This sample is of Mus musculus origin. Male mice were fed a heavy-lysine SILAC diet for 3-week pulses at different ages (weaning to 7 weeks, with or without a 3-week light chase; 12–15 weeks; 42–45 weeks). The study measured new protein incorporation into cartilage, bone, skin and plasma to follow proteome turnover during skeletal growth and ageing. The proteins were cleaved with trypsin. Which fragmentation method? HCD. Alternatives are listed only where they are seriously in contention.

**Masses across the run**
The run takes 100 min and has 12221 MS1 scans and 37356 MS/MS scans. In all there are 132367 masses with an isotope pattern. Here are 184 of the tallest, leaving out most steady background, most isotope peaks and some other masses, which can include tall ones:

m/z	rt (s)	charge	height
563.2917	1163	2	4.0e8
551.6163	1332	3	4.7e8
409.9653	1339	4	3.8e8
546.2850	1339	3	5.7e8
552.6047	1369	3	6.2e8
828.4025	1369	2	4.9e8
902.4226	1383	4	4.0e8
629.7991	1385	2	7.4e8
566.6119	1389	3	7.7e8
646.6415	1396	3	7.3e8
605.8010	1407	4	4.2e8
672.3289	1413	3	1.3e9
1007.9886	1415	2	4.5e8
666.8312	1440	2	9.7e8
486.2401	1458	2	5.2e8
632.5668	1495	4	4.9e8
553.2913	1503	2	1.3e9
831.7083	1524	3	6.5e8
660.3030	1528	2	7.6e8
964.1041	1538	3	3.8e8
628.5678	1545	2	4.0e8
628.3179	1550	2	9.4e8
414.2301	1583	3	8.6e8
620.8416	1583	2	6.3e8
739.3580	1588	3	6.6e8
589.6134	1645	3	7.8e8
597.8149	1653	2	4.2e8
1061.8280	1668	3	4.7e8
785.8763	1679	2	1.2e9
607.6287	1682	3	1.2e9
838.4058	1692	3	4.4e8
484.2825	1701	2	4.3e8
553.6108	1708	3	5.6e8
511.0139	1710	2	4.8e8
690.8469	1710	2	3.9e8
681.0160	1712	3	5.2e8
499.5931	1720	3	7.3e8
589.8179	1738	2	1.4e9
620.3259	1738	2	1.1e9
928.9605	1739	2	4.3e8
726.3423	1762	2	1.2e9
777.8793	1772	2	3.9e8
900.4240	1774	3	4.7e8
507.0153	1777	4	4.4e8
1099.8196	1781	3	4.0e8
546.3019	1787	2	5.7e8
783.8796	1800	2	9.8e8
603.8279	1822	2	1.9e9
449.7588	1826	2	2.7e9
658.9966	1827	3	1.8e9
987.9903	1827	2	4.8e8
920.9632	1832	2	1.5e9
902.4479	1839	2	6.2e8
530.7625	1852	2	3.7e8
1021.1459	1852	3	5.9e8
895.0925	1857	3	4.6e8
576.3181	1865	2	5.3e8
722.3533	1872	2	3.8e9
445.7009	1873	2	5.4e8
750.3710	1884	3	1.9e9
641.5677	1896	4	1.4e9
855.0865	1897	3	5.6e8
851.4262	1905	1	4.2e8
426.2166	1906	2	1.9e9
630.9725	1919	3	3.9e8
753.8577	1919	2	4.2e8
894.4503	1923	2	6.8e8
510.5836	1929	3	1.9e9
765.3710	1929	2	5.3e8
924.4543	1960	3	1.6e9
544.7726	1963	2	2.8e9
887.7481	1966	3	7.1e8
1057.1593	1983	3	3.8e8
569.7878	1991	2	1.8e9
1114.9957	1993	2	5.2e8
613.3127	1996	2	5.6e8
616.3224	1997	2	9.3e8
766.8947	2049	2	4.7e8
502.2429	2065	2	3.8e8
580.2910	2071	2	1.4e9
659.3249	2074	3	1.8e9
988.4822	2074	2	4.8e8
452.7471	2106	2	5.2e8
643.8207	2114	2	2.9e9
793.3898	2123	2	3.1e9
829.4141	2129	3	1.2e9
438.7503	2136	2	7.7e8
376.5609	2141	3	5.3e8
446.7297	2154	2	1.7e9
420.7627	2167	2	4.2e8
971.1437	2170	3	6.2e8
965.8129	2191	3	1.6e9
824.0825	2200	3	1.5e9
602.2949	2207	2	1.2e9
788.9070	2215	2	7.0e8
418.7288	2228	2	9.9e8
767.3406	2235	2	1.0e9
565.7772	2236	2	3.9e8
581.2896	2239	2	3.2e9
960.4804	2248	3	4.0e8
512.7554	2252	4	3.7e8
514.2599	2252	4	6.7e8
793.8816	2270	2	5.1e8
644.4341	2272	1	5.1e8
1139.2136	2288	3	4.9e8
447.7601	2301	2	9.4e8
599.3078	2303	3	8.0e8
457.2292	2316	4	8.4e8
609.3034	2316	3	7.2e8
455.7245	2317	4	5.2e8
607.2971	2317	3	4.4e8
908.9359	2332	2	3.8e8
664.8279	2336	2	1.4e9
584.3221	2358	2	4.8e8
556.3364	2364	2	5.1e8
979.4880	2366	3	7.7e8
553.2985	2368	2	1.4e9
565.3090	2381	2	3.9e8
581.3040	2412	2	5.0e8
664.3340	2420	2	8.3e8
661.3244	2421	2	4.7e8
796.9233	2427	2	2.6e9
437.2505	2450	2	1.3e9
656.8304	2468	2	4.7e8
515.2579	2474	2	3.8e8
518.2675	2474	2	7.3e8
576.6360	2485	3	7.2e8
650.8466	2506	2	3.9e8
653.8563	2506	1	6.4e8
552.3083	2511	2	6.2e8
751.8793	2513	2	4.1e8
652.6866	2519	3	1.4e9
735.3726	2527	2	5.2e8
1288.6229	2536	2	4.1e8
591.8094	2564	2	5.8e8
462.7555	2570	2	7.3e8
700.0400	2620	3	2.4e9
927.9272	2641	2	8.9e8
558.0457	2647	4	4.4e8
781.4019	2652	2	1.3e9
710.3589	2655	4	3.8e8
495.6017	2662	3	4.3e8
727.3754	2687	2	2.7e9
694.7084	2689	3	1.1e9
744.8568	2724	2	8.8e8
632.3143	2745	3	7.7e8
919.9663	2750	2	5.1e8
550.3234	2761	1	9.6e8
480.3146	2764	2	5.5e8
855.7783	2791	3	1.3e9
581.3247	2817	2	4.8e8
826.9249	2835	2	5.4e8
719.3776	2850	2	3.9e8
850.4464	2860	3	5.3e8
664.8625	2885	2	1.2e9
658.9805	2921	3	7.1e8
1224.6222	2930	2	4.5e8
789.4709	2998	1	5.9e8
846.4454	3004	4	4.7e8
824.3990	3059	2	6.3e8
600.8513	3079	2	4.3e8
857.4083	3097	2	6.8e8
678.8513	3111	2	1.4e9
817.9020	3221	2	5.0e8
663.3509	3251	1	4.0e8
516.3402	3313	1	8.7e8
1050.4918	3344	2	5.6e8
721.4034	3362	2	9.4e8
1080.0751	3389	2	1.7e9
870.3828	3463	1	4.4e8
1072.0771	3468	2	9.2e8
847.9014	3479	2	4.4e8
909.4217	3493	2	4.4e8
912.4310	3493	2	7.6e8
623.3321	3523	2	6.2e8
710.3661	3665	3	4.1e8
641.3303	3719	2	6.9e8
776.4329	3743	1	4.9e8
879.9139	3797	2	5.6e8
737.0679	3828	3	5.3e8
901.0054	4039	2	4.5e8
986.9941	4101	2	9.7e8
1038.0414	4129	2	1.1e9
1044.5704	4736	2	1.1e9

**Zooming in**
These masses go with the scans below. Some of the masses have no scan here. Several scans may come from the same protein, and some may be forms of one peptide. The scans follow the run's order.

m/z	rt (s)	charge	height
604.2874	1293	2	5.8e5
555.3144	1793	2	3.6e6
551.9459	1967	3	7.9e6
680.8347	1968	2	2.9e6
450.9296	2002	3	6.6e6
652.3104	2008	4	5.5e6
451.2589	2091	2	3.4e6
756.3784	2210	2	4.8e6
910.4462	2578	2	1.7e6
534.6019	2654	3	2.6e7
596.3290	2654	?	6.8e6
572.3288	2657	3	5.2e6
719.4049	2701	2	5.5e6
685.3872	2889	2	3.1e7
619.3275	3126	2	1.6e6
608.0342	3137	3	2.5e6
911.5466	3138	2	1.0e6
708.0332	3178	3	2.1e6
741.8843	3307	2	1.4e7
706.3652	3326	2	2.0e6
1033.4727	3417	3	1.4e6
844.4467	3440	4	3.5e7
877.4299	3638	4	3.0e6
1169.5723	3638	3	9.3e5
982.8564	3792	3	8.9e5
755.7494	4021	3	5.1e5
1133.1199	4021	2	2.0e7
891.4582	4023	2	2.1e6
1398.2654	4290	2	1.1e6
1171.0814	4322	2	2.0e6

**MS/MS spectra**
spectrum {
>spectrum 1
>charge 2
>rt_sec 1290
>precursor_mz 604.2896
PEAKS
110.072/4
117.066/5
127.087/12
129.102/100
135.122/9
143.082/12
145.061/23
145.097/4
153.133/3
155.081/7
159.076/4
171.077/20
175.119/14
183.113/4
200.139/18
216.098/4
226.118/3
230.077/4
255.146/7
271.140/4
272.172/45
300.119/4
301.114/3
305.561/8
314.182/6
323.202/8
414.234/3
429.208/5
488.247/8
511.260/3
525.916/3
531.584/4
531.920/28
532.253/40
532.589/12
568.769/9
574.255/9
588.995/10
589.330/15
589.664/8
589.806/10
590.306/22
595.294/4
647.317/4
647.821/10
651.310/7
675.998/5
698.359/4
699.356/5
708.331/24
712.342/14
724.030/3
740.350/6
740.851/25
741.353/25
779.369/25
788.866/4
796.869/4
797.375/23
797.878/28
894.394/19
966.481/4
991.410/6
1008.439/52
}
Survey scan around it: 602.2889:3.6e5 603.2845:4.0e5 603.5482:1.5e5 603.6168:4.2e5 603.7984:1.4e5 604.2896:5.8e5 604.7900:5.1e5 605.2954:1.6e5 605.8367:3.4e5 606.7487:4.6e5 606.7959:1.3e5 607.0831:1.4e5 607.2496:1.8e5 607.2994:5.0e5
What it could be: {"AKNDAGYSEPR": "99%"}
Peaks accounted for:
m/z 175.119: y1+
m/z 272.172: y2+
m/z 488.247: y4+
m/z 651.310: y5+
m/z 708.331: y6+
m/z 779.369: y7+
m/z 894.394: y8+
m/z 1008.439: y9+
m/z 568.769: y10++
m/z 200.139: b2+
m/z 314.182: b3+
m/z 429.208: b4+
m/z 255.146: y2-NH3+
m/z 991.410: y9-NH3+
m/z 183.113: b2-NH3+
m/z 301.114: internal NDA

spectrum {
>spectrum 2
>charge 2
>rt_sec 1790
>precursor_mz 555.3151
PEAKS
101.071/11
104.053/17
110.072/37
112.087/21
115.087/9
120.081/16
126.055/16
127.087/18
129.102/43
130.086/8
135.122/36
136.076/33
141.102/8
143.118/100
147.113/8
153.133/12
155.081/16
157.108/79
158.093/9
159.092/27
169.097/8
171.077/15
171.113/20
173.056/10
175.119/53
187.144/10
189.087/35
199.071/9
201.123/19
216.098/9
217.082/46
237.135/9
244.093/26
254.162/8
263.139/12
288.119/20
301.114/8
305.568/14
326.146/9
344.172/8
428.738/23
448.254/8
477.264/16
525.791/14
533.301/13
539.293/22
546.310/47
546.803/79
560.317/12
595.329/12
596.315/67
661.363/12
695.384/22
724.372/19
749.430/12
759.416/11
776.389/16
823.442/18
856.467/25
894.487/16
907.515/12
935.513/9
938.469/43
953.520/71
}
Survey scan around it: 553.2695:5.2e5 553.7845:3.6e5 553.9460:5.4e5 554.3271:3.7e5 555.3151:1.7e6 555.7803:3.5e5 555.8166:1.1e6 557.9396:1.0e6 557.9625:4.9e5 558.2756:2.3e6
What it could be: {"RPPPTVTWR": "99%"}
Peaks accounted for:
m/z 175.119: y1+
m/z 759.416: y6+
m/z 856.467: y7+
m/z 428.738: y7++
m/z 953.520: y8+
m/z 477.264: y8++
m/z 254.162: b2+
m/z 749.430: b7+
m/z 935.513: b8+
m/z 157.108: y1-H2O+
m/z 158.093: y1-NH3+
m/z 344.172: y2-NH3+
m/z 237.135: b2-NH3+
m/z 907.515: a8+
m/z 546.310: parent-H2O++
m/z 546.803: parent-NH3++
m/z 112.087: Imm-R-NH3
m/z 159.092: Imm-W

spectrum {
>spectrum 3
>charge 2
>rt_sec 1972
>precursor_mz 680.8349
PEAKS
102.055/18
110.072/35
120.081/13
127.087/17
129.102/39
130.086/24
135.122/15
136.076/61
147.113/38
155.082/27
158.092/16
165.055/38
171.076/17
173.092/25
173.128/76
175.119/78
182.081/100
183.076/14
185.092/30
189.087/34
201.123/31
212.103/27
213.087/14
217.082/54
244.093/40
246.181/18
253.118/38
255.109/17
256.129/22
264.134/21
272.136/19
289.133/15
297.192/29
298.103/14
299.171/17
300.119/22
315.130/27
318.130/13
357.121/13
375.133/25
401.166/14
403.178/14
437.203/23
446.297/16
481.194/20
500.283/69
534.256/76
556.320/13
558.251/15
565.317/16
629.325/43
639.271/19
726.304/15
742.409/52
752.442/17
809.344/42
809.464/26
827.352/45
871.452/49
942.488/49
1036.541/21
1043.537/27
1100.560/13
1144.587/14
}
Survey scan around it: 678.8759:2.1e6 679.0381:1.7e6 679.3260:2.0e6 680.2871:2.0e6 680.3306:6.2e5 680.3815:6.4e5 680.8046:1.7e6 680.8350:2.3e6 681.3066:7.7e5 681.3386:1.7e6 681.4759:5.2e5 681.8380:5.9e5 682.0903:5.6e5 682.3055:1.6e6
What it could be: {"SETTAEIEPVER": "99%"}
Peaks accounted for:
m/z 175.119: y1+
m/z 500.283: y4+
m/z 629.325: y5+
m/z 742.409: y6+
m/z 871.452: y7+
m/z 942.488: y8+
m/z 1043.537: y9+
m/z 1144.587: y10+
m/z 217.082: b2+
m/z 318.130: b3+
m/z 158.092: y1-NH3+
m/z 300.119: b3-H2O+
m/z 401.166: b4-H2O+
m/z 189.087: a2+
m/z 102.055: Imm-E

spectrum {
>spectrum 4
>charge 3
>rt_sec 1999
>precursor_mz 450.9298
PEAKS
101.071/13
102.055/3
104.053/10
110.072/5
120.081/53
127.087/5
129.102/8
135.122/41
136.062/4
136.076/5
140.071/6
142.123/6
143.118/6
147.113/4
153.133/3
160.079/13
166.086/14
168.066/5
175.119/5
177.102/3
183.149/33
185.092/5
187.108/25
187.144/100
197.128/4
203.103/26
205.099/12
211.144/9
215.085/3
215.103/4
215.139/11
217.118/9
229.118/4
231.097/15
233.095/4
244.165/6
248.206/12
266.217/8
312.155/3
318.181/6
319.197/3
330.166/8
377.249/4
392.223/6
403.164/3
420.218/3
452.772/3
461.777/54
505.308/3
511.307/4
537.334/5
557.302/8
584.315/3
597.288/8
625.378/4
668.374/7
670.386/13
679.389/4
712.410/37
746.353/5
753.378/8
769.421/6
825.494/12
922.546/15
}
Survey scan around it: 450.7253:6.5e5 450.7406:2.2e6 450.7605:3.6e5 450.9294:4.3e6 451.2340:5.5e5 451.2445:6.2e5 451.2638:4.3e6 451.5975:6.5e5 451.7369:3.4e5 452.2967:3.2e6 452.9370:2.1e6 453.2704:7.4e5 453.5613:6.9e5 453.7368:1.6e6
What it could be: {"TIDVPISGRPAPK": "99%"}
Peaks accounted for:
m/z 147.113: y1+
m/z 244.165: y2+
m/z 625.378: y6+
m/z 712.410: y7+
m/z 825.494: y8+
m/z 922.546: y9+
m/z 461.777: y9++
m/z 511.307: y10++
m/z 215.139: b2+
m/z 330.166: b3+
m/z 129.102: y1-H2O+
m/z 452.772: y9-H2O++
m/z 197.128: b2-H2O+
m/z 312.155: b3-H2O+
m/z 187.144: a2+

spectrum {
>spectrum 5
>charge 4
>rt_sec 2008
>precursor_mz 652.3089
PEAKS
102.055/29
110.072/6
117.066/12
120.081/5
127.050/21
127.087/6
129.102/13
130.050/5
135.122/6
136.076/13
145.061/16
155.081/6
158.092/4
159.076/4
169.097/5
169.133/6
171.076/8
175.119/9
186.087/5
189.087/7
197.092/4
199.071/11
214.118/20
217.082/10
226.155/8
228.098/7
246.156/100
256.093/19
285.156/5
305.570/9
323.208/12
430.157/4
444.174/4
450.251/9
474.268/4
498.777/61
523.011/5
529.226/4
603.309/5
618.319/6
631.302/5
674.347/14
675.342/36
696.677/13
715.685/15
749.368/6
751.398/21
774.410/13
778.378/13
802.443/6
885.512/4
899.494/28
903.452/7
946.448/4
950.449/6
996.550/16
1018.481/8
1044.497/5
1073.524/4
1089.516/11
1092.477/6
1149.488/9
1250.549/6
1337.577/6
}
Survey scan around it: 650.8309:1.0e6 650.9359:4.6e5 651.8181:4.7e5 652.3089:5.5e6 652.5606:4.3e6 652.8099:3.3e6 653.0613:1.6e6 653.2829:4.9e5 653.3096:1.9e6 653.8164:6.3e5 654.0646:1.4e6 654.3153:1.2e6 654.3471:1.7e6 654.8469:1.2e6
What it could be: {"GSESTGPVTC[+57.0215]RDEYAPPKAELDAR": "99%"}
Peaks accounted for:
m/z 175.119: y1+
m/z 246.156: y2+
m/z 474.268: y4+
m/z 603.309: y5+
m/z 674.347: y6+
m/z 802.443: y7+
m/z 899.494: y8+
m/z 450.251: y8++
m/z 996.550: y9+
m/z 498.777: y9++
m/z 946.448: y16++
m/z 631.302: y16+++
m/z 696.677: y18+++
m/z 715.685: y19+++
m/z 749.368: y20+++
m/z 778.378: y21+++
m/z 145.061: b2+
m/z 158.092: y1-NH3+
m/z 127.050: b2-H2O+
m/z 256.093: b3-H2O+
m/z 444.174: b5-H2O+
m/z 117.066: a2+
m/z 127.087: internal GP-CO
m/z 155.081: internal GP
m/z 159.076: internal TG
m/z 169.097: internal AP
m/z 171.076: internal ST-H2O
m/z 189.087: internal ST
m/z 199.071: internal SE-H2O
m/z 217.082: internal SE
m/z 226.155: internal PK
m/z 323.208: internal PPK
m/z 102.055: Imm-E
m/z 136.076: Imm-Y

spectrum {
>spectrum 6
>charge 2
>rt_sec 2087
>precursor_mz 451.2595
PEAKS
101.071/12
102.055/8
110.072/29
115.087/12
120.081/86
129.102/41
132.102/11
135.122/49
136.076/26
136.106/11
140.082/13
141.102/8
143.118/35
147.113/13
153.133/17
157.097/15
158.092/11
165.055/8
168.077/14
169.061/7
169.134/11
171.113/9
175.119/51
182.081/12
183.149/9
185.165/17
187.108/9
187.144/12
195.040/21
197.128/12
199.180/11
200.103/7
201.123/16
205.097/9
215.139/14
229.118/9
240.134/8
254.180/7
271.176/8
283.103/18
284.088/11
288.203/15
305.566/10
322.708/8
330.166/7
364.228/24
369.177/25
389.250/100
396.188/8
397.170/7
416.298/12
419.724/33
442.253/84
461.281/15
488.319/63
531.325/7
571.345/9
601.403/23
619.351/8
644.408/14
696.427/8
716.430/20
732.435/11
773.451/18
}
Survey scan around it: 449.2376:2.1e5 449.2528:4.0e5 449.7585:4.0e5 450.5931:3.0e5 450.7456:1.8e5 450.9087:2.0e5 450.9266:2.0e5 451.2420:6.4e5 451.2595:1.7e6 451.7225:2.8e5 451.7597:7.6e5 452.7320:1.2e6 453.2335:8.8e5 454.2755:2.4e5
What it could be: {"QGDLVTIR": "99%"}
Peaks accounted for:
m/z 175.119: y1+
m/z 288.203: y2+
m/z 389.250: y3+
m/z 488.319: y4+
m/z 601.403: y5+
m/z 716.430: y6+
m/z 773.451: y7+
m/z 271.176: y2-NH3+
m/z 168.077: b2-H2O+
m/z 169.061: b2-NH3+
m/z 283.103: b3-H2O+
m/z 284.088: b3-NH3+
m/z 396.188: b4-H2O+
m/z 397.170: b4-NH3+
m/z 101.071: a1+
m/z 158.092: a2+
m/z 442.253: parent-H2O++

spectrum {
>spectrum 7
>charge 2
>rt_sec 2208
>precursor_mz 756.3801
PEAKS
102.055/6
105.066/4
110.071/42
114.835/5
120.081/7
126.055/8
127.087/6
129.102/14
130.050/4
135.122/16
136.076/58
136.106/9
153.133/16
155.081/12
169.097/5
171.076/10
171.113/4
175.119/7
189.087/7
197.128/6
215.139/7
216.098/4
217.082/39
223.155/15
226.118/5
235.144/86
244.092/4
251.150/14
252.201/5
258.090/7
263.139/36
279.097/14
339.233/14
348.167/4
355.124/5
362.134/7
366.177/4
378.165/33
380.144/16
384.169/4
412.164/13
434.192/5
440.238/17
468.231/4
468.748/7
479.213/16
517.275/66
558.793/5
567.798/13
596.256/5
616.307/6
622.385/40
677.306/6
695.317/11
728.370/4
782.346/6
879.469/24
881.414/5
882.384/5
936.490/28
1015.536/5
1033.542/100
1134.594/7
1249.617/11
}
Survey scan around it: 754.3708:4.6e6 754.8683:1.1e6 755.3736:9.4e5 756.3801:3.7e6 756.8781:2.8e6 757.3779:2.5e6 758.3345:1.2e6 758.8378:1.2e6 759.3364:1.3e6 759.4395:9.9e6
What it could be: {"VYDTPGPC[+57.0215]PSVSVK[+6.0201]": "99%"}
Peaks accounted for:
m/z 153.133: y1+
m/z 252.201: y2+
m/z 339.233: y3+
m/z 622.385: y6+
m/z 879.469: y8+
m/z 440.238: y8++
m/z 936.490: y9+
m/z 468.748: y9++
m/z 1033.542: y10+
m/z 517.275: y10++
m/z 1134.594: y11+
m/z 567.798: y11++
m/z 1249.617: y12+
m/z 263.139: b2+
m/z 378.165: b3+
m/z 479.213: b4+
m/z 135.122: y1-H2O+
m/z 136.106: y1-NH3+
m/z 1015.536: y10-H2O+
m/z 558.793: y11-H2O++
m/z 616.307: y12-H2O++
m/z 235.144: a2+
m/z 127.087: internal PG-CO
m/z 155.081: internal PG
m/z 189.087: internal DT-CO
m/z 217.082: internal DT
m/z 258.090: internal PC[+57.0215]
m/z 279.097: internal YD
m/z 362.134: internal YDT-H2O
m/z 380.144: internal YDT
m/z 412.164: internal PGPC[+57.0215]
m/z 136.076: Imm-Y

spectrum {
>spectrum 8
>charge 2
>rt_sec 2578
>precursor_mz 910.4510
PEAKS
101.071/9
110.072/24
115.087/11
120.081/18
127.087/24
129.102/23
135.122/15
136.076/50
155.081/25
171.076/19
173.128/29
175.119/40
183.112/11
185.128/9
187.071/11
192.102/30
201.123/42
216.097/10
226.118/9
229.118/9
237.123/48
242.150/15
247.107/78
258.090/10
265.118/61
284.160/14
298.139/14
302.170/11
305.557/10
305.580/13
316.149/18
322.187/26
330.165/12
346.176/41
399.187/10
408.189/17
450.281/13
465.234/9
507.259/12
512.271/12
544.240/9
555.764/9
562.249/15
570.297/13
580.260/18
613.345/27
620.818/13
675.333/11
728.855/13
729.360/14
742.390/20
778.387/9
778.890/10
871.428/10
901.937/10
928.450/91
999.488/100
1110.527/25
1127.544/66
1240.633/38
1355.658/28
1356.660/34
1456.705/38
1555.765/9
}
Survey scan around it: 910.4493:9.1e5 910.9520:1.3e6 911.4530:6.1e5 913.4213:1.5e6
What it could be: {"YTVTDLQAGEEYKFR": "99%"}
Peaks accounted for:
m/z 175.119: y1+
m/z 322.187: y2+
m/z 450.281: y3+
m/z 613.345: y4+
m/z 742.390: y5+
m/z 871.428: y6+
m/z 928.450: y7+
m/z 999.488: y8+
m/z 1127.544: y9+
m/z 1240.633: y10+
m/z 620.818: y10++
m/z 1355.658: y11+
m/z 1456.705: y12+
m/z 728.855: y12++
m/z 1555.765: y13+
m/z 778.387: y13++
m/z 265.118: b2+
m/z 465.234: b4+
m/z 580.260: b5+
m/z 1110.527: y9-NH3+
m/z 555.764: y9-NH3++
m/z 247.107: b2-H2O+
m/z 346.176: b3-H2O+
m/z 562.249: b5-H2O+
m/z 675.333: b6-H2O+
m/z 237.123: a2+
m/z 901.937: parent-NH3++
m/z 173.128: internal TV-CO
m/z 183.112: internal TV-H2O
m/z 187.071: internal GE
m/z 201.123: internal TV
m/z 229.118: internal DL
m/z 242.150: internal LQ
m/z 284.160: internal TVT-H2O
m/z 298.139: internal VTD-H2O
m/z 302.170: internal TVT
m/z 316.149: internal VTD
m/z 330.165: internal TDL
m/z 101.071: Imm-Q
m/z 120.081: Imm-F
m/z 136.076: Imm-Y
m/z 729.360: y12++ M+1
m/z 778.890: y13++ M+1
m/z 1356.660: y11+ M+1

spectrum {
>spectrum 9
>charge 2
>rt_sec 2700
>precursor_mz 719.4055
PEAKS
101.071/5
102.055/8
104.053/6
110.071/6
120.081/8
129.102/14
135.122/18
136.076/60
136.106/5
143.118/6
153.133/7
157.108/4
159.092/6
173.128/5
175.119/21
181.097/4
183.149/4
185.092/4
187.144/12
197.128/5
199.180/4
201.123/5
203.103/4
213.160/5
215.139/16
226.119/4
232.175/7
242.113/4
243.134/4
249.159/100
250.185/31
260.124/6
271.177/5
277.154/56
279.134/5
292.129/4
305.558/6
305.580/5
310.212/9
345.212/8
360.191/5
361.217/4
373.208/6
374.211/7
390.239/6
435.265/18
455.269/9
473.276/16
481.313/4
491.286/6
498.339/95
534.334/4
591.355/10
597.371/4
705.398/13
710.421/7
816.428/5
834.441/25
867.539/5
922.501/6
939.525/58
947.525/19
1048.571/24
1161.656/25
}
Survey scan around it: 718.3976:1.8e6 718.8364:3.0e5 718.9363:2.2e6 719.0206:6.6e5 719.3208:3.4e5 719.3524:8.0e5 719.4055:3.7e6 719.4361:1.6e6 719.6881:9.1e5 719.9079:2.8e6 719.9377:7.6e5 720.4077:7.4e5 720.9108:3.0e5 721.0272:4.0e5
What it could be: {"YILTIENGVGQPK[+6.0201]": "99%"}
Peaks accounted for:
m/z 153.133: y1+
m/z 250.185: y2+
m/z 435.265: y4+
m/z 534.334: y5+
m/z 591.355: y6+
m/z 705.398: y7+
m/z 834.441: y8+
m/z 947.525: y9+
m/z 1048.571: y10+
m/z 1161.656: y11+
m/z 277.154: b2+
m/z 390.239: b3+
m/z 491.286: b4+
m/z 135.122: y1-H2O+
m/z 136.106: y1-NH3+
m/z 232.175: y2-H2O+
m/z 361.217: y3-NH3+
m/z 816.428: y8-H2O+
m/z 473.276: b4-H2O+
m/z 249.159: a2+
m/z 187.144: internal LT-CO
m/z 197.128: internal LT-H2O
m/z 215.139: internal LT
m/z 226.119: internal QP
m/z 243.134: internal IE
m/z 101.071: Imm-Q
m/z 102.055: Imm-E
m/z 136.076: Imm-Y

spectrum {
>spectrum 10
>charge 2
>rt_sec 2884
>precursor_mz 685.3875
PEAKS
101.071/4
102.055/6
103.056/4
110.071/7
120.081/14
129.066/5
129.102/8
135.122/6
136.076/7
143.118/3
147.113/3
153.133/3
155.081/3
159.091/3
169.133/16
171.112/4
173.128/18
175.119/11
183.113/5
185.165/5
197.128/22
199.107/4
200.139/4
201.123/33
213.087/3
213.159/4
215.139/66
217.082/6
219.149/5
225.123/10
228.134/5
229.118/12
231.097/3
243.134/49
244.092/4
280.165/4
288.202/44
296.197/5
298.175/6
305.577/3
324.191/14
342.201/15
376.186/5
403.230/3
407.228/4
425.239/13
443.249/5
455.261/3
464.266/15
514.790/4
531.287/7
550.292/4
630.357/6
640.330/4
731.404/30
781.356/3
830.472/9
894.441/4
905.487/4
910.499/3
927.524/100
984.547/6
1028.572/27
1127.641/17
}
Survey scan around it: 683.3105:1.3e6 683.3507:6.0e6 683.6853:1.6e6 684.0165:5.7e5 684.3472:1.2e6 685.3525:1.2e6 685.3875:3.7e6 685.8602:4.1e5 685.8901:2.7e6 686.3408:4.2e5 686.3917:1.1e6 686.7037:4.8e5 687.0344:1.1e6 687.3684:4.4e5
What it could be: {"EIVTPVTVQDLR": "99%"}
Peaks accounted for:
m/z 175.119: y1+
m/z 288.202: y2+
m/z 403.230: y3+
m/z 531.287: y4+
m/z 630.357: y5+
m/z 731.404: y6+
m/z 830.472: y7+
m/z 927.524: y8+
m/z 464.266: y8++
m/z 1028.572: y9+
m/z 514.790: y9++
m/z 1127.641: y10+
m/z 243.134: b2+
m/z 342.201: b3+
m/z 443.249: b4+
m/z 407.228: y7-NH3++
m/z 910.499: y8-NH3+
m/z 455.261: y8-H2O++
m/z 225.123: b2-H2O+
m/z 324.191: b3-H2O+
m/z 425.239: b4-H2O+
m/z 102.055: a1+
m/z 215.139: a2+
m/z 169.133: internal PV-CO
m/z 171.112: internal TP-CO
m/z 173.128: internal VT-CO
m/z 183.113: internal VT-H2O
m/z 185.165: internal IV-CO
m/z 197.128: internal PV
m/z 199.107: internal TP
m/z 200.139: internal VQ-CO
m/z 201.123: internal VT
m/z 213.159: internal IV
m/z 228.134: internal VQ
m/z 229.118: internal DL
m/z 244.092: internal QD
m/z 280.165: internal VTP-H2O
m/z 298.175: internal VTP
m/z 640.330: internal PVTVQD
m/z 101.071: Imm-Q

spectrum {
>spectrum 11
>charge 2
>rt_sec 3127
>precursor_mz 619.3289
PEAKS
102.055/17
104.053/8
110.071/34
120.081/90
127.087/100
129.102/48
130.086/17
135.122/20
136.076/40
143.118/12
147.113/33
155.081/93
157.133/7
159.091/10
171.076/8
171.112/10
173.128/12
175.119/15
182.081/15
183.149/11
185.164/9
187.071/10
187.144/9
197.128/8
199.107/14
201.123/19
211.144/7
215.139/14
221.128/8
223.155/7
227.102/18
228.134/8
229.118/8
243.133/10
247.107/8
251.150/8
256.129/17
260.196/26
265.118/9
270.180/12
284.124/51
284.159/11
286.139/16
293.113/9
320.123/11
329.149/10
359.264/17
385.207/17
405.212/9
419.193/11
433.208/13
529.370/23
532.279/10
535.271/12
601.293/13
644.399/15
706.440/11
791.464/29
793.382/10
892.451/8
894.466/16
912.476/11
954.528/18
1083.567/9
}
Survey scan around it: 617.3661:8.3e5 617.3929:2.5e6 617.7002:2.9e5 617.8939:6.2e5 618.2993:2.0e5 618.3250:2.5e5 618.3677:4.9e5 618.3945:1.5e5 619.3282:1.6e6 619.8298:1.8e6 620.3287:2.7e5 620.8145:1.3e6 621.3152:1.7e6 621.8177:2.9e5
What it could be: {"GPEYFDGLVIK": "99%"}
Peaks accounted for:
m/z 147.113: y1+
m/z 260.196: y2+
m/z 359.264: y3+
m/z 529.370: y5+
m/z 644.399: y6+
m/z 791.464: y7+
m/z 954.528: y8+
m/z 1083.567: y9+
m/z 155.081: b2+
m/z 284.124: b3+
m/z 129.102: y1-H2O+
m/z 130.086: y1-NH3+
m/z 127.087: a2+
m/z 256.129: a3+
m/z 143.118: internal GL-CO
m/z 171.112: internal GL
m/z 199.107: internal PE-CO
m/z 227.102: internal PE
m/z 265.118: internal EY-CO
m/z 270.180: internal GLV
m/z 286.139: internal DGL
m/z 293.113: internal EY
m/z 320.123: internal FDG
m/z 385.207: internal DGLV
m/z 433.208: internal FDGL
m/z 102.055: Imm-E
m/z 120.081: Imm-F
m/z 136.076: Imm-Y

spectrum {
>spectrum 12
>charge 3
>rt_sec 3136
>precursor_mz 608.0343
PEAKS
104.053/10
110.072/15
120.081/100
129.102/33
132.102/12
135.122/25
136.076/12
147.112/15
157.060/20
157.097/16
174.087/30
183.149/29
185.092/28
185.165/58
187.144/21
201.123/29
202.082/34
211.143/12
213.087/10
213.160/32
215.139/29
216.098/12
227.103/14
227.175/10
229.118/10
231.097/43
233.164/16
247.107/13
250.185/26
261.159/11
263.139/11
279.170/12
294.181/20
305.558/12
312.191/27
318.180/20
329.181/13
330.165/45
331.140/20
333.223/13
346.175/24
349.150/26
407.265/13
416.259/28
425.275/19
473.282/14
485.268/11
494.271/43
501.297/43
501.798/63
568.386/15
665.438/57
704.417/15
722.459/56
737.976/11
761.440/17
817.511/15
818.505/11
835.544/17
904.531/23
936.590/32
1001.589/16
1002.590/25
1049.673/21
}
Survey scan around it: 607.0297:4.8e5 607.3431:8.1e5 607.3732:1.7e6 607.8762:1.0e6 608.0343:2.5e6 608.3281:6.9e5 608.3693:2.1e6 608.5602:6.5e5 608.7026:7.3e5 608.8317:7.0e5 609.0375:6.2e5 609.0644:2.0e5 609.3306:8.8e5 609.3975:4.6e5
What it could be: {"NSFPITIITLGPPSK[+6.0201]PK[+6.0201]": "99%"}
Peaks accounted for:
m/z 250.185: y2+
m/z 568.386: y5+
m/z 665.438: y6+
m/z 333.223: y6++
m/z 722.459: y7+
m/z 835.544: y8+
m/z 936.590: y9+
m/z 1049.673: y10+
m/z 202.082: b2+
m/z 349.150: b3+
m/z 135.122: y1-H2O+
m/z 331.140: b3-H2O+
m/z 174.087: a2+
m/z 294.181: internal PIT-H2O
m/z 312.191: internal PIT
m/z 416.259: internal PPSK[+6.0201]
m/z 425.275: internal PITI
m/z 120.081: Imm-F

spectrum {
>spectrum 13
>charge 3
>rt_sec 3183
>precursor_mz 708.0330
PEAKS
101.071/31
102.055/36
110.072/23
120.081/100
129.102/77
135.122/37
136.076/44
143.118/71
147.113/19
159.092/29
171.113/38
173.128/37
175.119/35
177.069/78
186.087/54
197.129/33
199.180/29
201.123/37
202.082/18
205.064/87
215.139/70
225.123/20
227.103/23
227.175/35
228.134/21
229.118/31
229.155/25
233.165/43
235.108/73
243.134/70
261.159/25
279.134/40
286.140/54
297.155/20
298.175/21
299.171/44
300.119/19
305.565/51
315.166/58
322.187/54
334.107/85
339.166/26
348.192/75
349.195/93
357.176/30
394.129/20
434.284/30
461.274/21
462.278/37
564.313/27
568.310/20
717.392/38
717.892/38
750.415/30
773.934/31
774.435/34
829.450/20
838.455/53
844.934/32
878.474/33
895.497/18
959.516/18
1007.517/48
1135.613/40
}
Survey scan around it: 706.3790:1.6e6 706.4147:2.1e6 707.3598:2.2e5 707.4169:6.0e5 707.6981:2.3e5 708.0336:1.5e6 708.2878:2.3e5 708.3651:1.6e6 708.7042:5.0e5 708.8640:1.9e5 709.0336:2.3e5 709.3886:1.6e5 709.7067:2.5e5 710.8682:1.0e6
What it could be: {"TCEIEIGQLKEQSVLEFR": "99%"}
Peaks accounted for:
m/z 175.119: y1+
m/z 322.187: y2+
m/z 564.313: y4+
m/z 750.415: y6+
m/z 878.474: y7+
m/z 1007.517: y8+
m/z 1135.613: y9+
m/z 568.310: y9++
m/z 717.392: y12++
m/z 773.934: y13++
m/z 838.455: y14++
m/z 959.516: y16++
m/z 205.064: b2+
m/z 334.107: b3+
m/z 829.450: y14-H2O++
m/z 177.069: a2+
m/z 297.155: internal QSV-H2O
m/z 299.171: internal IGQ
m/z 315.166: internal QSV
m/z 101.071: Imm-Q
m/z 102.055: Imm-E
m/z 120.081: Imm-F
m/z 717.892: y12++ M+1
m/z 774.435: y13++ M+1

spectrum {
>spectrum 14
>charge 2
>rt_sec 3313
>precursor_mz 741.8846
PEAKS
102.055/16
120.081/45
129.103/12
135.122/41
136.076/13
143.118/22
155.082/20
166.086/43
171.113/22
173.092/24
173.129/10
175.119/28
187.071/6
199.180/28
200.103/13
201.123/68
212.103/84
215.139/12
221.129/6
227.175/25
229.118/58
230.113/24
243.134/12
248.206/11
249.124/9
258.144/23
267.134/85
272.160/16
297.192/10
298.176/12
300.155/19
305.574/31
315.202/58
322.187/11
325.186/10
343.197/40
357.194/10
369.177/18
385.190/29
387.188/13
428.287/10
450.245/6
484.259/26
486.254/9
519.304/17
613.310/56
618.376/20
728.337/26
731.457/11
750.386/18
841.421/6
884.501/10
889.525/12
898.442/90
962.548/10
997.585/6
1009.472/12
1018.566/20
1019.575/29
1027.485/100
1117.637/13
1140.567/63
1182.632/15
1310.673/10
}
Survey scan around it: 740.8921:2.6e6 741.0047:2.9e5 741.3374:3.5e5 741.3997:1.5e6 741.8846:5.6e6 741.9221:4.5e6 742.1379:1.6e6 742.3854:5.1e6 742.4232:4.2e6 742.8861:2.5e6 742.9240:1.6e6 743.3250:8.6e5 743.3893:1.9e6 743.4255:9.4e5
What it could be: {"ATGLIEGLDYQFR": "99%"}
Peaks accounted for:
m/z 175.119: y1+
m/z 322.187: y2+
m/z 450.245: y3+
m/z 613.310: y4+
m/z 728.337: y5+
m/z 841.421: y6+
m/z 898.442: y7+
m/z 1027.485: y8+
m/z 1140.567: y9+
m/z 1310.673: y11+
m/z 173.092: b2+
m/z 230.113: b3+
m/z 343.197: b4+
m/z 1009.472: y8-H2O+
m/z 155.082: b2-H2O+
m/z 212.103: b3-H2O+
m/z 325.186: b4-H2O+
m/z 315.202: a4+
m/z 143.118: internal GL-CO
m/z 171.113: internal GL
m/z 187.071: internal EG
m/z 199.180: internal LI-CO
m/z 201.123: internal LD-CO
m/z 215.139: internal IE-CO
m/z 227.175: internal LI
m/z 229.118: internal LD
m/z 243.134: internal IE
m/z 272.160: internal TGL
m/z 300.155: internal IEG
m/z 102.055: Imm-E
m/z 120.081: Imm-F
m/z 136.076: Imm-Y

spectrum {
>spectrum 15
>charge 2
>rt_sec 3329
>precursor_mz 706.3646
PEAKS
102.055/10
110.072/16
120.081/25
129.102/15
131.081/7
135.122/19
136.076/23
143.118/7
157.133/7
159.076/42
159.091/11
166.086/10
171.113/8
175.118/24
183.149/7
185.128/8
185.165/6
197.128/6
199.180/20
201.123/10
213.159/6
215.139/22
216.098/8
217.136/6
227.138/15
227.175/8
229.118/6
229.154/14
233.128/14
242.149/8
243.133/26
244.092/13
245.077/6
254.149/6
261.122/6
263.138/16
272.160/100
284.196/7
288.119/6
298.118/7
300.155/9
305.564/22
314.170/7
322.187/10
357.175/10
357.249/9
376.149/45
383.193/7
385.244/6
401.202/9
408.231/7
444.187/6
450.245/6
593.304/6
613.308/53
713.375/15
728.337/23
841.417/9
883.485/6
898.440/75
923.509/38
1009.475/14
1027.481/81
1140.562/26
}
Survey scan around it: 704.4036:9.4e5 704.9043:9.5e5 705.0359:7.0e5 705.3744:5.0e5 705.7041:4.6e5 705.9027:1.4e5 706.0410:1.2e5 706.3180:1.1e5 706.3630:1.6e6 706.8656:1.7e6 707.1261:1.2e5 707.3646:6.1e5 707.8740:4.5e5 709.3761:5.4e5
Against scan 14, this peptide measures about 71.04 Da lighter. Recurring here: scan 14's y2+, y3+, y4+, y5+, y6+, y7+, y8+ and y9+. Shifted by that mass: that scan's b3+ to 159.076 (b2+ here), b4+ to 272.160 (b3+ here).
What it could be: {"TGLIEGLDYQFR": "99%"}
Peaks accounted for:
m/z 175.118: y1+
m/z 322.187: y2+
m/z 450.245: y3+
m/z 613.308: y4+
m/z 728.337: y5+
m/z 841.417: y6+
m/z 898.440: y7+
m/z 1027.481: y8+
m/z 1140.562: y9+
m/z 159.076: b2+
m/z 272.160: b3+
m/z 385.244: b4+
m/z 1009.475: y8-H2O+
m/z 254.149: b3-H2O+
m/z 131.081: a2+
m/z 357.249: a4+
m/z 143.118: internal GL-CO
m/z 171.113: internal GL
m/z 199.180: internal LI-CO
m/z 201.123: internal LD-CO
m/z 215.139: internal IE-CO
m/z 227.175: internal LI
m/z 229.118: internal LD
m/z 243.133: internal IE
m/z 284.196: internal GLI
m/z 300.155: internal IEG
m/z 102.055: Imm-E
m/z 120.081: Imm-F
m/z 136.076: Imm-Y

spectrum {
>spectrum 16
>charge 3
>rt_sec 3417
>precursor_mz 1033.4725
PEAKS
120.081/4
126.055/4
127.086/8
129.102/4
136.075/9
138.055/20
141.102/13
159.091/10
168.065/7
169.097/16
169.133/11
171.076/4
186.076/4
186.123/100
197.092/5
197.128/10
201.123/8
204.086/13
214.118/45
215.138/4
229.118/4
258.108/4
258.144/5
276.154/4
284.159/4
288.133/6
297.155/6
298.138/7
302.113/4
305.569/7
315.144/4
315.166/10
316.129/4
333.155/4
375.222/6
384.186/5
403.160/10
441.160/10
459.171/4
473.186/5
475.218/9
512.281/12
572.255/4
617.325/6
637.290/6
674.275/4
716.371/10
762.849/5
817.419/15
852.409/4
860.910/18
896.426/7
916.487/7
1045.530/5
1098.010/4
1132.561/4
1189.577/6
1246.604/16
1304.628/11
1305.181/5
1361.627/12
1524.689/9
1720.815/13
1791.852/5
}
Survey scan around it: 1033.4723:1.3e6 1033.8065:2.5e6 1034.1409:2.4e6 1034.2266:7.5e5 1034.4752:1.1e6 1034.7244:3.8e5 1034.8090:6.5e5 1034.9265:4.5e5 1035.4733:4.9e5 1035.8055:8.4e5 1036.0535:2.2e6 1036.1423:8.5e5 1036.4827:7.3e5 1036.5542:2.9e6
What it could be: {"NVTSDGMSLTWDAPVYDGGSEVTGFHVEK": "99%"}
Peaks accounted for:
m/z 276.154: y2+
m/z 375.222: y3+
m/z 512.281: y4+
m/z 716.371: y6+
m/z 817.419: y7+
m/z 916.487: y8+
m/z 1045.530: y9+
m/z 1132.561: y10+
m/z 1189.577: y11+
m/z 1246.604: y12+
m/z 1361.627: y13+
m/z 1524.689: y14+
m/z 762.849: y14++
m/z 1720.815: y16+
m/z 860.910: y16++
m/z 1791.852: y17+
m/z 896.426: y17++
m/z 214.118: b2+
m/z 315.166: b3+
m/z 129.102: y1-H2O+
m/z 258.144: y2-H2O+
m/z 197.092: b2-NH3+
m/z 297.155: b3-H2O+
m/z 298.138: b3-NH3+
m/z 384.186: b4-H2O+
m/z 186.123: a2+
m/z 141.102: internal AP-CO
m/z 169.097: internal AP
m/z 169.133: internal PV-CO
m/z 197.128: internal PV
m/z 201.123: internal VT
m/z 215.138: internal LT
m/z 229.118: internal EV
m/z 288.133: internal TW
m/z 302.113: internal WD
m/z 403.160: internal TWD
m/z 475.218: internal PVYD
m/z 120.081: Imm-F
m/z 136.075: Imm-Y
m/z 159.091: Imm-W

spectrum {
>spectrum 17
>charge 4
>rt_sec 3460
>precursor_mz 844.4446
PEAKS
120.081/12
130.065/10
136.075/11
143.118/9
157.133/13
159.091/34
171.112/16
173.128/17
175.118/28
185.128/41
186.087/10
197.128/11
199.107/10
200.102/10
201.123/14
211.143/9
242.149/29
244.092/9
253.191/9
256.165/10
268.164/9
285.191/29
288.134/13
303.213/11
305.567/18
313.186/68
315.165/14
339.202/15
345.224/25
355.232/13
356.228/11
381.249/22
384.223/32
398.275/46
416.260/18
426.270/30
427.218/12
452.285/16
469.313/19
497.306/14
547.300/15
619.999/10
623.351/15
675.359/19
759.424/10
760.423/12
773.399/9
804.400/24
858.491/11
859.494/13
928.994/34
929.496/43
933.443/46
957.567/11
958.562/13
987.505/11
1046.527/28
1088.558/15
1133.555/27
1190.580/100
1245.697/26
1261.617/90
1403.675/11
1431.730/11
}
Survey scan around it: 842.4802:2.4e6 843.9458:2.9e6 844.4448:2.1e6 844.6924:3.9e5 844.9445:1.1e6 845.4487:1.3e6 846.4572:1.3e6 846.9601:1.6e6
What it could be: {"EVSRDSVTITWEIPTIDGGAPVNNYIIEKR picked at isotope +2": "90%"}
Peaks accounted for:
m/z 175.118: y1+
m/z 303.213: y2+
m/z 1245.697: y10+
m/z 623.351: y10++
m/z 773.399: y14++
m/z 928.994: y17++
m/z 929.496: y25+++
m/z 987.505: b9+
m/z 1088.558: b10+
m/z 1403.675: b12+
m/z 201.123: a2+
m/z 136.075: Imm-Y
m/z 159.091: Imm-W

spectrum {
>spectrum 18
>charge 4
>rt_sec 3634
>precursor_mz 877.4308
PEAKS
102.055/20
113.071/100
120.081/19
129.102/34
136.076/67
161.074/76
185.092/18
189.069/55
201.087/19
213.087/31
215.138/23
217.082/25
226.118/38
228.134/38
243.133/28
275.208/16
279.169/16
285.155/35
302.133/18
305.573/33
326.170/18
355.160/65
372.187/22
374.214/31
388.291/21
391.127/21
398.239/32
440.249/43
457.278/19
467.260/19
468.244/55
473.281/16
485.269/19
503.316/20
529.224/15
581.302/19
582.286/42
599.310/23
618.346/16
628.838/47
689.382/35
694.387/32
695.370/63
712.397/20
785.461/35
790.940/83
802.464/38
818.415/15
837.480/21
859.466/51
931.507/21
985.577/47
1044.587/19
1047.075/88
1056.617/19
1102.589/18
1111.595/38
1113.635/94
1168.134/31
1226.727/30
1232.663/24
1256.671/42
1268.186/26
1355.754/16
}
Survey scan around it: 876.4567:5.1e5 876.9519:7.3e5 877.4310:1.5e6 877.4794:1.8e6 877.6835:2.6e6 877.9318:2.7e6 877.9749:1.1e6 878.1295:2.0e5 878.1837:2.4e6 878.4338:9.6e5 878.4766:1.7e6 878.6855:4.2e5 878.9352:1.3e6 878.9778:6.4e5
What it could be: {"GMSDYSETTAEIEPVERLEIPDLELADDLKK": "99%"}
Peaks accounted for:
m/z 275.208: y2+
m/z 388.291: y3+
m/z 503.316: y4+
m/z 618.346: y5+
m/z 689.382: y6+
m/z 802.464: y7+
m/z 931.507: y8+
m/z 1044.587: y9+
m/z 1256.671: y11+
m/z 628.838: y11++
m/z 1047.075: y18++
m/z 1111.595: y19++
m/z 1168.134: y20++
m/z 1232.663: y21++
m/z 1268.186: y22++
m/z 189.069: b2+
m/z 391.127: b4+
m/z 129.102: y1-H2O+
m/z 1102.589: y19-H2O++
m/z 161.074: a2+
m/z 302.133: internal TAE
m/z 326.170: internal EPV
m/z 102.055: Imm-E
m/z 136.076: Imm-Y

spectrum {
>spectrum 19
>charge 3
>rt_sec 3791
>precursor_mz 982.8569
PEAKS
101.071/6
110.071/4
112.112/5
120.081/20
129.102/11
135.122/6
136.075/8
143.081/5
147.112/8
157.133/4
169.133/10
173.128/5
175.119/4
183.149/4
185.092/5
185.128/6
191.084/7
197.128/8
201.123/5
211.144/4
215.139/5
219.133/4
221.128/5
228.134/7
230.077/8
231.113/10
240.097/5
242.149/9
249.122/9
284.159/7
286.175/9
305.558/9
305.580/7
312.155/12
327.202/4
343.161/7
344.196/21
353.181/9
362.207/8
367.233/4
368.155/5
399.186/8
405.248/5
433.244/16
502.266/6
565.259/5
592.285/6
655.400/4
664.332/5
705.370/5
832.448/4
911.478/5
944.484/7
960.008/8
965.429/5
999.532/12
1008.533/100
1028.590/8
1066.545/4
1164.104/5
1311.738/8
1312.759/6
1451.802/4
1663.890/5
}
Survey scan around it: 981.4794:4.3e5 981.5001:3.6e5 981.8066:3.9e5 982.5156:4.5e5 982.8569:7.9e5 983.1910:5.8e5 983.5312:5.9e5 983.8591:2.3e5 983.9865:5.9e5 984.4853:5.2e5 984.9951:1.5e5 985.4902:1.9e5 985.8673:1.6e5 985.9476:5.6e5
What it could be: {"FTLAVSPVDPPGTPDYIDVTRETITLK picked at isotope +1": "90%"}
Peaks accounted for:
m/z 147.112: y1+
m/z 1451.802: y12+
m/z 1663.890: y14+
m/z 832.448: y14++
m/z 911.478: y16++
m/z 960.008: y17++
m/z 1008.533: y18++
m/z 1164.104: y21++
m/z 249.122: b2+
m/z 362.207: b3+
m/z 433.244: b4+
m/z 129.102: y1-H2O+
m/z 999.532: y18-H2O++
m/z 231.113: b2-H2O+
m/z 344.196: b3-H2O+
m/z 221.128: a2+
m/z 405.248: a4+
m/z 157.133: internal LA-CO
m/z 169.133: internal PV-CO
m/z 173.128: internal VT-CO
m/z 185.092: internal SP
m/z 185.128: internal LA
m/z 197.128: internal PV
m/z 201.123: internal VT
m/z 215.139: internal TL
m/z 284.159: internal VSP
m/z 286.175: internal TLA
m/z 312.155: internal PVD
m/z 353.181: internal PPGT
m/z 399.186: internal SPVD
m/z 565.259: internal PPGTPD
m/z 120.081: Imm-F
m/z 136.075: Imm-Y

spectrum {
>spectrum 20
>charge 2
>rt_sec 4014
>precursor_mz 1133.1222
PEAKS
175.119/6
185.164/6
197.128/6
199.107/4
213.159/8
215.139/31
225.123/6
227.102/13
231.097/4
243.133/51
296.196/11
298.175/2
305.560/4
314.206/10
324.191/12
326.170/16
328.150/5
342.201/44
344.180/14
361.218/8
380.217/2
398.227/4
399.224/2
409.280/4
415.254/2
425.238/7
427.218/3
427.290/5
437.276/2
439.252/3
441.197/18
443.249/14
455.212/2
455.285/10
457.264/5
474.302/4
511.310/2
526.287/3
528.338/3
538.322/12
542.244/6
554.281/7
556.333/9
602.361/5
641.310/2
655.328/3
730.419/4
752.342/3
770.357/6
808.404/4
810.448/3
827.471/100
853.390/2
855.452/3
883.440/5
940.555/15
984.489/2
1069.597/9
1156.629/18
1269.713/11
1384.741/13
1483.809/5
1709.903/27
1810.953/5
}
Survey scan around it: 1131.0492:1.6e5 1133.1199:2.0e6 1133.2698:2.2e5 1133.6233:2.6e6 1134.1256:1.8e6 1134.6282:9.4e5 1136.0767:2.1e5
What it could be: {"ELVITPEVDLSEIPGAQISVR": "99%"}
Peaks accounted for:
m/z 175.119: y1+
m/z 361.218: y3+
m/z 474.302: y4+
m/z 602.361: y5+
m/z 730.419: y7+
m/z 827.471: y8+
m/z 940.555: y9+
m/z 1069.597: y10+
m/z 1156.629: y11+
m/z 1269.713: y12+
m/z 1384.741: y13+
m/z 1483.809: y14+
m/z 1709.903: y16+
m/z 855.452: y16++
m/z 1810.953: y17+
m/z 243.133: b2+
m/z 342.201: b3+
m/z 455.285: b4+
m/z 556.333: b5+
m/z 810.448: y8-NH3+
m/z 225.123: b2-H2O+
m/z 324.191: b3-H2O+
m/z 437.276: b4-H2O+
m/z 538.322: b5-H2O+
m/z 215.139: a2+
m/z 314.206: a3+
m/z 427.290: a4+
m/z 528.338: a5+
m/z 185.164: internal LV-CO
m/z 199.107: internal TP
m/z 213.159: internal LV
m/z 227.102: internal PE
m/z 326.170: internal PEV
m/z 328.150: internal TPE
m/z 427.218: internal TPEV
m/z 441.197: internal PEVD
m/z 443.249: internal LSEI
m/z 554.281: internal PEVDL
m/z 641.310: internal PEVDLS

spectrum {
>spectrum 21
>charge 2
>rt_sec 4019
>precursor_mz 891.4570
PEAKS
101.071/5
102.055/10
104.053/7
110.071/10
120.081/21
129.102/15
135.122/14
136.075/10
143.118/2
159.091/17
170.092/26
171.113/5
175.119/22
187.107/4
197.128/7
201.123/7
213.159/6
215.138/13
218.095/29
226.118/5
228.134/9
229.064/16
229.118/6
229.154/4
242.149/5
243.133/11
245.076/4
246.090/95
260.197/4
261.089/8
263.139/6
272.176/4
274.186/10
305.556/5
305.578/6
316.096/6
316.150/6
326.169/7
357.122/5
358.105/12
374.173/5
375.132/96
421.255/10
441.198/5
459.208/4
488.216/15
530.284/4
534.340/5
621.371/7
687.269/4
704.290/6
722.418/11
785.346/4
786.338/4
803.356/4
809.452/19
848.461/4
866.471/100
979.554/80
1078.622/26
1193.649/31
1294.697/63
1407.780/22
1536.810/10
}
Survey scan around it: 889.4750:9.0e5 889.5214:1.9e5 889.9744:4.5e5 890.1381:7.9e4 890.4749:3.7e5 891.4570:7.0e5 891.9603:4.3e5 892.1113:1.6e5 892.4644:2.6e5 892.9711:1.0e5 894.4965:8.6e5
What it could be: {"NMEITDVLGSTSLFVR": "99%"}
Peaks accounted for:
m/z 175.119: y1+
m/z 274.186: y2+
m/z 421.255: y3+
m/z 534.340: y4+
m/z 621.371: y5+
m/z 722.418: y6+
m/z 809.452: y7+
m/z 866.471: y8+
m/z 979.554: y9+
m/z 1078.622: y10+
m/z 1193.649: y11+
m/z 1294.697: y12+
m/z 1407.780: y13+
m/z 1536.810: y14+
m/z 246.090: b2+
m/z 375.132: b3+
m/z 488.216: b4+
m/z 704.290: b6+
m/z 803.356: b7+
m/z 848.461: y8-H2O+
m/z 229.064: b2-NH3+
m/z 357.122: b3-H2O+
m/z 358.105: b3-NH3+
m/z 687.269: b6-NH3+
m/z 785.346: b7-H2O+
m/z 786.338: b7-NH3+
m/z 218.095: a2+
m/z 143.118: internal LG-CO
m/z 171.113: internal LG
m/z 197.128: internal IT-H2O
m/z 201.123: internal SL
m/z 213.159: internal VL
m/z 215.138: internal IT
m/z 243.133: internal EI
m/z 261.089: internal ME
m/z 316.150: internal TDV
m/z 374.173: internal MEI
m/z 459.208: internal EITD
m/z 102.055: Imm-E
m/z 104.053: Imm-M
m/z 120.081: Imm-F

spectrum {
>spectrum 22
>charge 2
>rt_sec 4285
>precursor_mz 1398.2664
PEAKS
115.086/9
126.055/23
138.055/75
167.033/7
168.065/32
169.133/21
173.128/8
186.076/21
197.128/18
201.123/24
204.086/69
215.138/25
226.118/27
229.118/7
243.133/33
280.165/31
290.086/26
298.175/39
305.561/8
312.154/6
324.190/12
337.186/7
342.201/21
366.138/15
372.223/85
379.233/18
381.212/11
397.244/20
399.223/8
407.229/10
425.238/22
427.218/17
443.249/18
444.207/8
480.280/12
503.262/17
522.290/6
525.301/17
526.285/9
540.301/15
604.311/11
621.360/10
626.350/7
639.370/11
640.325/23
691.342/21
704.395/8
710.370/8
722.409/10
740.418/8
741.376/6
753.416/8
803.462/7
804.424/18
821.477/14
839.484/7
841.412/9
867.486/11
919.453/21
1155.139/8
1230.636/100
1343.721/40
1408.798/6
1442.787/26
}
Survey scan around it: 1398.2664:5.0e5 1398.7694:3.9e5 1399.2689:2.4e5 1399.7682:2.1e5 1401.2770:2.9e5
What it could be: {"EIVTPVTVQ[+0.9840]DLRVLPTIDLSTMPQK picked at isotope +1": "80%", "EIVTPVTVQDLRVLPTIDLSTMPQK picked at isotope +2": "10%"}
Either deamidation, or the instrument picked a heavier isotope.
Peaks accounted for (first sequence):
m/z 372.223: y3+
m/z 503.262: y4+
m/z 604.311: y5+
m/z 691.342: y6+
m/z 804.424: y7+
m/z 919.453: y8+
m/z 1230.636: y11+
m/z 1343.721: y12+
m/z 1442.787: y13+
m/z 243.133: b2+
m/z 342.201: b3+
m/z 443.249: b4+
m/z 540.301: b5+
m/z 639.370: b6+
m/z 740.418: b7+
m/z 839.484: b8+
m/z 324.190: b3-H2O+
m/z 425.238: b4-H2O+
m/z 522.290: b5-H2O+
m/z 621.360: b6-H2O+
m/z 722.409: b7-H2O+
m/z 821.477: b8-H2O+
m/z 215.138: a2+
m/z 169.133: internal PV-CO
m/z 173.128: internal VT-CO
m/z 197.128: internal PV
m/z 201.123: internal VT
m/z 226.118: internal PQ
m/z 229.118: internal VQ[+0.9840]
m/z 280.165: internal VTP-H2O
m/z 298.175: internal VTP
m/z 397.244: internal VTPV
m/z 399.223: internal TPVT
m/z 427.218: internal PTID
m/z 526.285: internal PVTVQ[+0.9840]

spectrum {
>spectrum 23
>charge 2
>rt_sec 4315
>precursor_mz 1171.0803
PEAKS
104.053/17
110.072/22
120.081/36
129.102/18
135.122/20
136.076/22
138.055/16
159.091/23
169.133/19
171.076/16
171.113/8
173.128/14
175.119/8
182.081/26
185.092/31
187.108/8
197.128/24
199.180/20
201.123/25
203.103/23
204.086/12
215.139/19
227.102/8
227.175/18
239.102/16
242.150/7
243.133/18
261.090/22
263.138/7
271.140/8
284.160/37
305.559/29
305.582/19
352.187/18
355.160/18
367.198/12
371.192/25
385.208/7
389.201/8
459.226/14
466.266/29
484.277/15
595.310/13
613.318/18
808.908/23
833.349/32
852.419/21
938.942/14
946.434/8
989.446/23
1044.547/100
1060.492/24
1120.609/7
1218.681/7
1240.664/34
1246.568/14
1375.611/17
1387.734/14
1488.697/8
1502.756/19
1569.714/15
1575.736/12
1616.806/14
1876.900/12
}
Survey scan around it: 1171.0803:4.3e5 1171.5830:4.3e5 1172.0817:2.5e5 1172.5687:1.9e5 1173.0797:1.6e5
What it could be: {"TTVSLEWARPVFDGGMEIIGY": "99%"}
Peaks accounted for:
m/z 182.081: y1+
m/z 239.102: y2+
m/z 352.187: y3+
m/z 203.103: b2+
m/z 389.201: b4+
m/z 1044.547: b9+
m/z 1240.664: b11+
m/z 1387.734: b12+
m/z 1502.756: b13+
m/z 1616.806: b15+
m/z 808.908: b15++
m/z 1876.900: b17+
m/z 938.942: b17++
m/z 185.092: b2-H2O+
m/z 284.160: b3-H2O+
m/z 371.192: b4-H2O+
m/z 484.277: b5-H2O+
m/z 613.318: b6-H2O+
m/z 169.133: internal PV-CO
m/z 171.113: internal IG
m/z 173.128: internal TV-CO
m/z 187.108: internal VS
m/z 197.128: internal PV
m/z 199.180: internal II-CO
m/z 201.123: internal TV
m/z 215.139: internal LE-CO
m/z 227.175: internal II
m/z 243.133: internal LE
m/z 261.090: internal ME
m/z 459.226: internal PVFD
m/z 104.053: Imm-M
m/z 120.081: Imm-F
m/z 136.076: Imm-Y
m/z 159.091: Imm-W

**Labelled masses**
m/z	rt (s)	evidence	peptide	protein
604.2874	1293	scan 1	AKNDAGYSEPR	Ttn
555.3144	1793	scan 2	RPPPTVTWR	Ttn
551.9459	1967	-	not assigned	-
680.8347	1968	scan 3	SETTAEIEPVER	Ttn
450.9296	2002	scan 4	TIDVPISGRPAPK	Ttn
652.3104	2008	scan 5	GSESTGPVTC[+57.0215]RDEYAPPKAELDAR	Ttn
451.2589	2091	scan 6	QGDLVTIR	Ttn
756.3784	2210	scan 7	VYDTPGPC[+57.0215]PSVSVK[+6.0201]	Ttn
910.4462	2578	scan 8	YTVTDLQAGEEYKFR	Ttn
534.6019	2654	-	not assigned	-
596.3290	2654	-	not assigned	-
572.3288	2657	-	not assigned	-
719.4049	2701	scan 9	YILTIENGVGQPK[+6.0201]	Ttn
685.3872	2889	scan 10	EIVTPVTVQDLR	Ttn
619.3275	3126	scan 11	GPEYFDGLVIK	Ttn
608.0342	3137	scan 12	NSFPITIITLGPPSK[+6.0201]PK[+6.0201]	Ttn
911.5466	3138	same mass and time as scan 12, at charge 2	NSFPITIITLGPPSK[+6.0201]PK[+6.0201]	Ttn
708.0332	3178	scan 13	TCEIEIGQLKEQSVLEFR	Ttn
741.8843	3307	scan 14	ATGLIEGLDYQFR	Ttn
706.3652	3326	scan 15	TGLIEGLDYQFR	Ttn
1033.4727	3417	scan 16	NVTSDGMSLTWDAPVYDGGSEVTGFHVEK	Ttn
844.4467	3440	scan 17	EVSRDSVTITWEIPTIDGGAPVNNYIIEKR picked at isotope +2	Ttn
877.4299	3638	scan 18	GMSDYSETTAEIEPVERLEIPDLELADDLKK	Ttn
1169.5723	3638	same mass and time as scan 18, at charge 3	GMSDYSETTAEIEPVERLEIPDLELADDLKK	Ttn
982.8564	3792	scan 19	FTLAVSPVDPPGTPDYIDVTRETITLK picked at isotope +1	Ttn
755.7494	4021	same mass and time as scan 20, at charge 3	ELVITPEVDLSEIPGAQISVR	Ttn
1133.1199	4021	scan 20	ELVITPEVDLSEIPGAQISVR	Ttn
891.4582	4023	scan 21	NMEITDVLGSTSLFVR	Ttn
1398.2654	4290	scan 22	EIVTPVTVQ[+0.9840]DLRVLPTIDLSTMPQK picked at isotope +1 (uncertain)	Ttn
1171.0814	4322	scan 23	TTVSLEWARPVFDGGMEIIGY	Ttn

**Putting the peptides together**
- Scans 1, 2, 3, 4, 5, 6, 7, 8, 9, 10, 11, 12, 13, 14, 15, 16, 17, 18, 19, 20, 21, 22 and 23: 23 peptides of Titin (Ttn, A2ASS6). These scans cover residues 29087-29095, 29131-29143, 29306-29323, 29345-29365, 29434-29450, 29556-29584, 29607-29619, 29637-29663, 29750-29760, 29793-29808, 30057-30077, 30102-30116, 30409-30419, 30455-30467, 30817-30840, 30842-30849, 31213-31243, 31323-31366 and 31511-31535 of its 35213 residues.